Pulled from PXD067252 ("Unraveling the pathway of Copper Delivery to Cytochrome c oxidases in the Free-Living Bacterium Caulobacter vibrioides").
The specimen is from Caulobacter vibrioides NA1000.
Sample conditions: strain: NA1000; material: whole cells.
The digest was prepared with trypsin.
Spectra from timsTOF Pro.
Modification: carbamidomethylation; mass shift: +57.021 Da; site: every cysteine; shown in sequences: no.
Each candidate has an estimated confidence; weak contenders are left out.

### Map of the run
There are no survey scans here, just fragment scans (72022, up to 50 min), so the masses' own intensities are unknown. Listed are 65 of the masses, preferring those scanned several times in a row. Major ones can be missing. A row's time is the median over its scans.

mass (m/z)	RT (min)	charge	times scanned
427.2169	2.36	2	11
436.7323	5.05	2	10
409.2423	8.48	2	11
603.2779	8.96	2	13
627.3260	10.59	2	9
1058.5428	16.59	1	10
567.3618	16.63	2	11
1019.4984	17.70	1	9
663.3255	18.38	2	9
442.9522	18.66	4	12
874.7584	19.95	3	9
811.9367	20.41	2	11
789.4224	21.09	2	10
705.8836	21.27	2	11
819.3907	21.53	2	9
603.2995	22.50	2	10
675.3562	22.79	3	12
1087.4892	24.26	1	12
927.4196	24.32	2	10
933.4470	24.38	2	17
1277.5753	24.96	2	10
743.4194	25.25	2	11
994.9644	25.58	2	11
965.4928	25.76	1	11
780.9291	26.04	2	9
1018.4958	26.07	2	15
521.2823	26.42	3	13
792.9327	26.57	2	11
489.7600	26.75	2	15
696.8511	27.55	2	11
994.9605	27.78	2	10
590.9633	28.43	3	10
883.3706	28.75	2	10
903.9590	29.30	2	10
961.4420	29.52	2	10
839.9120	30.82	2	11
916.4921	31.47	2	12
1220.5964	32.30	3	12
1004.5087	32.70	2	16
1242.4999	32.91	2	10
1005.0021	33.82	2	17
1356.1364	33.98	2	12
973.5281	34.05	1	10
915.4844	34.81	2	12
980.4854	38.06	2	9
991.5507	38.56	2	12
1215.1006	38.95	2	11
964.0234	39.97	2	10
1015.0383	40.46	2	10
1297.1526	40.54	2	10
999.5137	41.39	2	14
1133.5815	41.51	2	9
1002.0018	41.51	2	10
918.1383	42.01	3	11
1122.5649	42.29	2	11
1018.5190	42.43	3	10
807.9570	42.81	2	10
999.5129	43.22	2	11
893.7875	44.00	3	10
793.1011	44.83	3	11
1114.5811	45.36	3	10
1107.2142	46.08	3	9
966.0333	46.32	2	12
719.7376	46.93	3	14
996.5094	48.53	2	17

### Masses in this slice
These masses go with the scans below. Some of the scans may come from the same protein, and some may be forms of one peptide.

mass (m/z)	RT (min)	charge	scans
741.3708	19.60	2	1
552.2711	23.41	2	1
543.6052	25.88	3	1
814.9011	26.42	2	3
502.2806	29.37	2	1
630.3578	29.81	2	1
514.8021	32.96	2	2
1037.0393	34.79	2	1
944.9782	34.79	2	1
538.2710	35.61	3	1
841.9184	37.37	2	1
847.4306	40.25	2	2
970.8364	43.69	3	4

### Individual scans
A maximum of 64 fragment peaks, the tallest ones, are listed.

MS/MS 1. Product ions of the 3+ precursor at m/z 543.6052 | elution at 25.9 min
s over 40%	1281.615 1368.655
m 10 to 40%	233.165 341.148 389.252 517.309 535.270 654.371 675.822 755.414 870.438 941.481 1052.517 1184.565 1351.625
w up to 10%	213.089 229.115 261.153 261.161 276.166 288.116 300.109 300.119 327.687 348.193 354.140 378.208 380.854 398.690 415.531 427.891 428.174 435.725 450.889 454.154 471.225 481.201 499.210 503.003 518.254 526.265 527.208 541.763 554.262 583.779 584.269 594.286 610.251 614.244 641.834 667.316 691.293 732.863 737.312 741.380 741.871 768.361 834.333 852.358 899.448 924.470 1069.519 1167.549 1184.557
Ranking:
  FLSPDQADTHQITR | high, 99%
Source protein: Probable peptidoglycan glycosyltransferase FtsW (ftsW, B8H092)
Interpreted peaks: {"internal PD": 213.089, "a2+": 233.165, "b2+": 261.161, "y2+": 276.166, "internal ADT": 288.116, "internal SPD": 300.119, "y5++": 327.687, "internal PDQ": 341.148, "b3+": 348.193, "internal DTH": 354.140, "y6++": 378.208, "y3+": 389.252, "y7++": 435.725, "y4+": 517.309, "y9-H2O++": 526.265, "internal PDQAD": 527.208, "y9++": 535.270, "y10-H2O++": 583.779, "y10-NH3++": 584.269, "y5+": 654.371, "y12-H2O++": 675.822, "y13-NH3++": 732.863, "y13++": 741.380, "y6+": 755.414, "y7+": 870.438, "y8-NH3+": 924.470, "y8+": 941.481, "y9-NH3+": 1052.517, "y9+": 1069.519, "y10-NH3+": 1167.549, "y10+": 1184.565, "y11+": 1281.615, "y12-NH3+": 1351.625, "y12+": 1368.655}

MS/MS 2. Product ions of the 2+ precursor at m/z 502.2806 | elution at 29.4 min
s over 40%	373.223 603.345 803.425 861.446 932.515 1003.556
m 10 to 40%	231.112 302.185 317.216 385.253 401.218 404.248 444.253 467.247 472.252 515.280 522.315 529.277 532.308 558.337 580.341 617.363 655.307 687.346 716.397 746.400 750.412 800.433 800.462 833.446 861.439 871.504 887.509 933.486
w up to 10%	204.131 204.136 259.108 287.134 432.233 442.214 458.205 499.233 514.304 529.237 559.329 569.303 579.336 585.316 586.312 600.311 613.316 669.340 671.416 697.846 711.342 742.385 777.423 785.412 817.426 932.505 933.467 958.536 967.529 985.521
Ranking:
  AVT(-h2o)FAQSLGK | fairly high, 90%
Source protein: 3-hydroxybutyryl-CoA dehydrogenase (CCNA_00752, A0A0H3C7Q1)
Interpreted peaks: {"y2+": 204.136, "internal AQS": 287.134, "y3+": 317.216, "a4+": 373.223, "b4+": 401.218, "y4+": 404.248, "b5+": 472.252, "y5-H2O+": 514.304, "y5-NH3+": 515.280, "y5+": 532.308, "y6-NH3+": 586.312, "b6+": 600.311, "y6+": 603.345, "b7-H2O+": 669.340, "b7+": 687.346, "y7+": 750.412, "b8+": 800.433, "y8+": 833.446, "y9+": 932.515, "prec+": 1003.556}

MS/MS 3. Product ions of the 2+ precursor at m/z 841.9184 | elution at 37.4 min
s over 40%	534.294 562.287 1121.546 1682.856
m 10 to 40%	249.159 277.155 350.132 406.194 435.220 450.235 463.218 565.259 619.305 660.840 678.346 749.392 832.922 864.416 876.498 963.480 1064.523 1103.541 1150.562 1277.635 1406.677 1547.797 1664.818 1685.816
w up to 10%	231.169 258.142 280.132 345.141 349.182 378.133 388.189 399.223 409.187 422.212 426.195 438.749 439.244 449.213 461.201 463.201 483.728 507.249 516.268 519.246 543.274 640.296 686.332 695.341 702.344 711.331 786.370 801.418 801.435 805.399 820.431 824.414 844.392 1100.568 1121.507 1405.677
Ranking:
  LYEGVGTVDAIDTAMK | high, 99%
Source protein: 3-hydroxybutyryl-CoA dehydrogenase (CCNA_00752, A0A0H3C7Q1)
Interpreted peaks: {"a2+": 249.159, "internal VGT": 258.142, "b2+": 277.155, "internal YEG": 350.132, "b3-H2O+": 388.189, "internal VDAI": 399.223, "b3+": 406.194, "a4+": 435.220, "y4+": 450.235, "b4+": 463.218, "a5+": 534.294, "b5+": 562.287, "y5+": 565.259, "b6+": 619.305, "y6+": 678.346, "y14-NH3++": 695.341, "b7-H2O+": 702.344, "y7+": 749.392, "b8-H2O+": 801.418, "prec-H2O++": 832.922, "y8+": 864.416, "y9+": 963.480, "y10+": 1064.523, "b11-H2O+": 1100.568, "y11-H2O+": 1103.541, "y11+": 1121.546, "y13+": 1277.635, "b14+": 1405.677, "y14+": 1406.677}

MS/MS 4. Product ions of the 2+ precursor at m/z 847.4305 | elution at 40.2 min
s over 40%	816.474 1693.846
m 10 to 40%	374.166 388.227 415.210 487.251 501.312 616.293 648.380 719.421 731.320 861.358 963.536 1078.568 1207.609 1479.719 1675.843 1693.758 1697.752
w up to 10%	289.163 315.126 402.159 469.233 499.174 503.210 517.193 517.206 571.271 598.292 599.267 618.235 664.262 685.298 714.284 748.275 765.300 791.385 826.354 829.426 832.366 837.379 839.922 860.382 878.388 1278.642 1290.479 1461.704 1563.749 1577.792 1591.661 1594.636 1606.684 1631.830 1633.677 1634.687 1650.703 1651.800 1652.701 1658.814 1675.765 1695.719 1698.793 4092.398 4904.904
Ranking:
  ITSNAEDFPAFIVNR | high, 99%
Source protein: 3-hydroxybutyryl-CoA dehydrogenase (CCNA_00752, A0A0H3C7Q1)
Interpreted peaks: {"y2+": 289.163, "internal TSNA": 374.166, "y3+": 388.227, "internal SNAE": 402.159, "b5-H2O+": 469.233, "b5+": 487.251, "y4+": 501.312, "b6-H2O+": 598.292, "b6-NH3+": 599.267, "b6+": 616.293, "y5+": 648.380, "b7-NH3+": 714.284, "y6+": 719.421, "b7+": 731.320, "y7+": 816.474, "b8-H2O+": 860.382, "b8-NH3+": 861.358, "b8+": 878.388, "y8+": 963.536, "y9+": 1078.568, "y10+": 1207.609, "y11+": 1278.642, "y13-H2O+": 1461.704, "y13+": 1479.719, "y14-NH3+": 1563.749, "prec+": 1693.846}

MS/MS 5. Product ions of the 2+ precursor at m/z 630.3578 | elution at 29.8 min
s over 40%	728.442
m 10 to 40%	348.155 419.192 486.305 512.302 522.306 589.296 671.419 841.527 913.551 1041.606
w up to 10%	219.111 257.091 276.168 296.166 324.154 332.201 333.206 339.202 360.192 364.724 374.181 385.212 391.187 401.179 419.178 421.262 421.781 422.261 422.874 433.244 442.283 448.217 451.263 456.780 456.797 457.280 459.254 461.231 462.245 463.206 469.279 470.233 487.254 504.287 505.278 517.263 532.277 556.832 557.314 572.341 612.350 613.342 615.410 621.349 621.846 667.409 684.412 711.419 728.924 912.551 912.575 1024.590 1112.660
Ranking: no reliable match

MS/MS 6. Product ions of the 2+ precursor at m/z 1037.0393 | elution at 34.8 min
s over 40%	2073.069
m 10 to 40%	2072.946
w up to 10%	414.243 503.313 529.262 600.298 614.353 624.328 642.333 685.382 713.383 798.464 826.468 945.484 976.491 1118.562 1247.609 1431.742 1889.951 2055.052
Ranking:
  AIGATDLAIEAATENEEVKK | fairly high, 90%
Source protein: 3-hydroxybutyryl-CoA dehydrogenase (CCNA_00752, A0A0H3C7Q1)
Interpreted peaks: {"b5+": 414.243, "y4+": 503.313, "b6+": 529.262, "y5-H2O+": 614.353, "b7-H2O+": 624.328, "b7+": 642.333, "b8+": 713.383, "b9+": 826.468, "y8+": 976.491, "y10+": 1118.562, "y11+": 1247.609, "y13+": 1431.742, "prec+": 2073.069}

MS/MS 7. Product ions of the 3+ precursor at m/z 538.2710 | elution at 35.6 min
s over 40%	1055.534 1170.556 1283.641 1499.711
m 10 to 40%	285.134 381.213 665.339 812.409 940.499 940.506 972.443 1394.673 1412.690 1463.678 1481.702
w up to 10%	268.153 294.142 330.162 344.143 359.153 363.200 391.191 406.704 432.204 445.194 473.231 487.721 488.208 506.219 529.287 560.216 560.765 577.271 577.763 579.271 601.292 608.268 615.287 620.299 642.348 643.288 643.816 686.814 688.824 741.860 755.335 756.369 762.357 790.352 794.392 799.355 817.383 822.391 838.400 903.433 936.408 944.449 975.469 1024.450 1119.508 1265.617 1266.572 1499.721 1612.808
Ranking:
  ISEIDDKFHFFSK | high, 99%
Source protein: Ribosomal RNA large subunit methyltransferase E (rlmE, Q9A7V4)
Interpreted peaks: {"internal FH": 285.134, "b3+": 330.162, "internal IDD": 344.143, "y3-H2O+": 363.200, "y3+": 381.213, "y6++": 406.704, "internal FHF": 432.204, "internal SEID": 445.194, "y9-NH3++": 577.271, "internal FHFF": 579.271, "y5+": 665.339, "y12-NH3++": 741.860, "y6-H2O+": 794.392, "y6+": 812.409, "y7+": 940.506, "y8+": 1055.534, "y9+": 1170.556, "y10-H2O+": 1265.617, "y10+": 1283.641, "y11-H2O+": 1394.673, "y11+": 1412.690, "y12-H2O+": 1481.702, "y12+": 1499.721, "prec+": 1612.808}

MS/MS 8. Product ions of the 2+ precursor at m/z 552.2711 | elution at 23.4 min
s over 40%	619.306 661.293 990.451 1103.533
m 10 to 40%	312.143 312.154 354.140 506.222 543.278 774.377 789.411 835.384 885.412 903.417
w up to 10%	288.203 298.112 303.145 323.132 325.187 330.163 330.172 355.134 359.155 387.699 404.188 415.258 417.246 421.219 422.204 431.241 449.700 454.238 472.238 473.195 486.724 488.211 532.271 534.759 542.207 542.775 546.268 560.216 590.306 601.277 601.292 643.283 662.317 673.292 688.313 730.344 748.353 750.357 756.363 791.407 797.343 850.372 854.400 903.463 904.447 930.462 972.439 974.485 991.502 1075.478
Against scan 7, the neutral mass is about 509.26 Da lighter. Recurring here: scan 7's b3+. Moved by the same mass: that scan's y6+ to 303.145 (y2+ here), y7+ to 431.241 (y3+ here), y8+ to 546.268 (y4+ here), y9+ to 661.293 (y5+ here), y10+ to 774.377 (y6+ here).
Ranking:
  ISEIDDKFH | high, 99%
Source protein: Ribosomal RNA large subunit methyltransferase E (rlmE, Q9A7V4)
Interpreted peaks: {"y2+": 303.145, "b3-H2O+": 312.154, "b3+": 330.163, "internal DDK": 359.155, "y6++": 387.699, "y3+": 431.241, "internal IDDK": 472.238, "y8-H2O++": 486.724, "internal DDKF": 506.222, "y4+": 546.268, "y5-H2O+": 643.283, "y5+": 661.293, "b6+": 673.292, "y6-H2O+": 756.363, "y6+": 774.377, "y7-H2O+": 885.412, "y7+": 903.417, "b8-H2O+": 930.462, "y8-H2O+": 972.439, "y8+": 990.451, "prec+": 1103.533}

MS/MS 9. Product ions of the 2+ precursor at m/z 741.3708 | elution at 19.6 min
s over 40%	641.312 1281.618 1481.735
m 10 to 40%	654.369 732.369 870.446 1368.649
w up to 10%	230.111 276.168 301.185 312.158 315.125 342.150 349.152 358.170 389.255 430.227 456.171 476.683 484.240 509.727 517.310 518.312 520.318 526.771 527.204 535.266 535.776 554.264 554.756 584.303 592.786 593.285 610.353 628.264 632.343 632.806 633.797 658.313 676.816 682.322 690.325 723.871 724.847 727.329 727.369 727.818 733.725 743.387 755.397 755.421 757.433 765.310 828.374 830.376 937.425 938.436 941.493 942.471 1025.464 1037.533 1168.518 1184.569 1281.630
Compared with scan 1, the neutral mass is about 147.07 Da lighter. Shared peaks include that scan's y5+, y6+, y7+, y8+, y9++, y10+, y11+ and y12+.
Ranking:
  LSPDQADTHQITR | high, 99%
Source protein: Probable peptidoglycan glycosyltransferase FtsW (ftsW, B8H092)
Interpreted peaks: {"y2+": 276.168, "y3+": 389.255, "y4+": 517.310, "y9++": 535.266, "y10++": 592.786, "y10++ isotope": 593.285, "y11-NH3++": 632.806, "y11++": 641.312, "y5+": 654.369, "b7+": 727.329, "prec-H2O++": 732.369, "y6+": 755.421, "b8+": 828.374, "y7+": 870.446, "y8+": 941.493, "y10+": 1184.569, "y11+": 1281.618, "y12+": 1368.649, "prec+": 1481.735}

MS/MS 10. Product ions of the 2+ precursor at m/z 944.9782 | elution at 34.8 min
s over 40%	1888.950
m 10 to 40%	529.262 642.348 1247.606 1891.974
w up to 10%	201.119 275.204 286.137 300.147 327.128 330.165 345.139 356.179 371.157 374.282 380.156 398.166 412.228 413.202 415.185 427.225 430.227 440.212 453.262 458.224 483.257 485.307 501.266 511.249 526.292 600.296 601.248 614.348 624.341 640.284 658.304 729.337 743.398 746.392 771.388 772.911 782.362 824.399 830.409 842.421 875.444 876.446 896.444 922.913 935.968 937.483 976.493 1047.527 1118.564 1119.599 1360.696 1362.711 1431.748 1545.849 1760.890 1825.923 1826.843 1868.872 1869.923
Compared with scan 6, this peptide measures about 184.12 Da lighter. Shared peaks include that scan's y8+, y10+, y11+ and y13+. Moved by the same mass: scan 6's b6+ to 345.139 (b4+ here), b8+ to 529.262 (b6+ here), b9+ to 642.348 (b7+ here).
Ranking:
  GATDLAIEAATENEEVKK | high, 99%
Source protein: 3-hydroxybutyryl-CoA dehydrogenase (CCNA_00752, A0A0H3C7Q1)
Interpreted peaks: {"y2+": 275.204, "b4-H2O+": 327.128, "internal TDL": 330.165, "b4+": 345.139, "y3+": 374.282, "a5+": 430.227, "b5-H2O+": 440.212, "b5+": 458.224, "y4-H2O+": 485.307, "a6+": 501.266, "b6-H2O+": 511.249, "b6+": 529.262, "y5-H2O+": 614.348, "b7-H2O+": 624.341, "b7+": 642.348, "y6+": 746.392, "b8+": 771.388, "y14++": 772.911, "b9+": 842.421, "y7+": 875.444, "prec-H2O++": 935.968, "y8+": 976.493, "y9+": 1047.527, "y10+": 1118.564, "y11+": 1247.606, "y12+": 1360.696, "y13+": 1431.748, "y16+": 1760.890, "prec+": 1888.950}

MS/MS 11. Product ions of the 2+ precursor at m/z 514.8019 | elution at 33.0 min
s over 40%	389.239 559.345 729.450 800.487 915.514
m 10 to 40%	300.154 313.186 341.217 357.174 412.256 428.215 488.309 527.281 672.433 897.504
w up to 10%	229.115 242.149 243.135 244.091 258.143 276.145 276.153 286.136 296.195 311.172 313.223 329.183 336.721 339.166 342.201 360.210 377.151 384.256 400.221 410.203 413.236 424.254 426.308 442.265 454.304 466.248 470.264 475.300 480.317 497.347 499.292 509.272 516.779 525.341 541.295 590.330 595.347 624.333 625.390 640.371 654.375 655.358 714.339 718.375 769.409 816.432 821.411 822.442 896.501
Ranking:
  IDAGIAVIEK | high, 99%
Source protein: 3-hydroxybutyryl-CoA dehydrogenase (CCNA_00752, A0A0H3C7Q1)
Interpreted peaks: {"b2+": 229.115, "internal AGI": 242.149, "internal IE": 243.135, "internal DAG": 244.091, "y2-H2O+": 258.143, "y2+": 276.153, "b3+": 300.154, "internal AGIA": 313.186, "a4+": 329.183, "y6++": 336.721, "b4-H2O+": 339.166, "internal GIAV": 341.217, "internal VIE": 342.201, "b4+": 357.174, "y3+": 389.239, "internal AVIE": 413.236, "a5+": 442.265, "b5+": 470.264, "y4+": 488.309, "b6+": 541.295, "y5+": 559.345, "b7+": 640.371, "y6+": 672.433, "y7+": 729.450, "y8+": 800.487, "y9-H2O+": 897.504, "y9+": 915.514}

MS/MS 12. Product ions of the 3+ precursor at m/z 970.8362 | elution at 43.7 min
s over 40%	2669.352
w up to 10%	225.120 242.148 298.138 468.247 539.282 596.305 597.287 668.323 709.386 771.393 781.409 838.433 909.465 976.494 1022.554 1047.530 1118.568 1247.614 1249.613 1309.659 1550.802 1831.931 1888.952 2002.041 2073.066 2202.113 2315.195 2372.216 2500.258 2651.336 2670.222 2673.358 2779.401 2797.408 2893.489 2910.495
Compared with scan 6, the neutral mass is about 837.42 Da heavier. The peaks in common include that scan's y8+, y10+ and y11+. Shifted by that mass: that scan's b8+ to 1550.802 (b16+ here).
Ranking:
  IQPAEGLEAIGATDLAIEAATENEEVKK | high, 99%
Source protein: 3-hydroxybutyryl-CoA dehydrogenase (CCNA_00752, A0A0H3C7Q1)
Interpreted peaks: {"b2-NH3+": 225.120, "b2+": 242.148, "internal PAE": 298.138, "internal PAEGL": 468.247, "b5+": 539.282, "b6+": 596.305, "internal PAEGLE": 597.287, "b7+": 709.386, "b8+": 838.433, "b9+": 909.465, "y8+": 976.494, "b10+": 1022.554, "y9+": 1047.530, "y10+": 1118.568, "y11+": 1247.614, "b16+": 1550.802, "y17+": 1831.931, "y18+": 1888.952, "y19+": 2002.041, "y20+": 2073.066, "y21+": 2202.113, "y22+": 2315.195, "y23+": 2372.216, "y26-H2O+": 2651.336, "y26+": 2669.352, "y27-H2O+": 2779.401, "y27+": 2797.408, "prec+": 2910.495}

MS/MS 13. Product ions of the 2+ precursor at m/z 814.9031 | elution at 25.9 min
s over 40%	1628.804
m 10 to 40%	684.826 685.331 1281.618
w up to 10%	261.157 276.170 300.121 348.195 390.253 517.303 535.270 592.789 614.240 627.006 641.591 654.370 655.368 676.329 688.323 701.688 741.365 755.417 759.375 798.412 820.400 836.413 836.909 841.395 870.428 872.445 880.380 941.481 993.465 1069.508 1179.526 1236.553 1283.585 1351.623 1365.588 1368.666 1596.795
The same neutral mass as scan 1, in a different charge state and at about the same time. The peaks in common include that scan's y5+, y6+, y7+, y8+, y9++, y11+, y12+ and y13++.
Ranking:
  FLSPDQADTHQITR | high, 99%
Source protein: Probable peptidoglycan glycosyltransferase FtsW (ftsW, B8H092)
Interpreted peaks: {"b2+": 261.157, "y2+": 276.170, "internal SPD": 300.121, "b3+": 348.195, "y4+": 517.303, "y9++": 535.270, "y10++": 592.789, "y5+": 654.370, "y12-NH3++": 676.329, "y12++": 684.826, "y12++ isotope": 685.331, "b6+": 688.323, "y13++": 741.365, "y6+": 755.417, "b7+": 759.375, "y7+": 870.428, "y8+": 941.481, "y11+": 1281.618, "y12-NH3+": 1351.623, "y12+": 1368.666, "prec+": 1628.804}

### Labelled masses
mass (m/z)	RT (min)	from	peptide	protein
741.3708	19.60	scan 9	LSPDQADTHQITR	ftsW
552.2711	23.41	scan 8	ISEIDDKFH	rlmE
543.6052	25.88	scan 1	FLSPDQADTHQITR	ftsW
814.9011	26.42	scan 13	FLSPDQADTHQITR	ftsW
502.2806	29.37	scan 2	AVT(-h2o)FAQSLGK	3-hydroxybutyryl-CoA dehydrogenase (A0A0H3C7Q1)
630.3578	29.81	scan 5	not assigned	-
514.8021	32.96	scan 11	IDAGIAVIEK	3-hydroxybutyryl-CoA dehydrogenase (A0A0H3C7Q1)
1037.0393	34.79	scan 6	AIGATDLAIEAATENEEVKK	3-hydroxybutyryl-CoA dehydrogenase (A0A0H3C7Q1)
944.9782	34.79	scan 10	GATDLAIEAATENEEVKK	3-hydroxybutyryl-CoA dehydrogenase (A0A0H3C7Q1)
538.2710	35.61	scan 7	ISEIDDKFHFFSK	rlmE
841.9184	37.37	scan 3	LYEGVGTVDAIDTAMK	3-hydroxybutyryl-CoA dehydrogenase (A0A0H3C7Q1)
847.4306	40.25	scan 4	ITSNAEDFPAFIVNR	3-hydroxybutyryl-CoA dehydrogenase (A0A0H3C7Q1)
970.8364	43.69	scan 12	IQPAEGLEAIGATDLAIEAATENEEVKK	3-hydroxybutyryl-CoA dehydrogenase (A0A0H3C7Q1)

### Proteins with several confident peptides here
- Scans 1, 9 and 13: 2 peptides of Probable peptidoglycan glycosyltransferase FtsW (ftsW, B8H092). These scans cover residues 229-242 of its 390 residues.
- Scans 2, 3, 4, 6, 10, 11 and 12: 7 peptides of 3-hydroxybutyryl-CoA dehydrogenase (CCNA_00752, A0A0H3C7Q1). These scans cover residues 40-49, 72-99, 168-192 and 205-220 of its 292 residues.
- Scans 7 and 8: 2 peptides of Ribosomal RNA large subunit methyltransferase E (rlmE, Q9A7V4). These scans cover residues 58-70 of its 226 residues.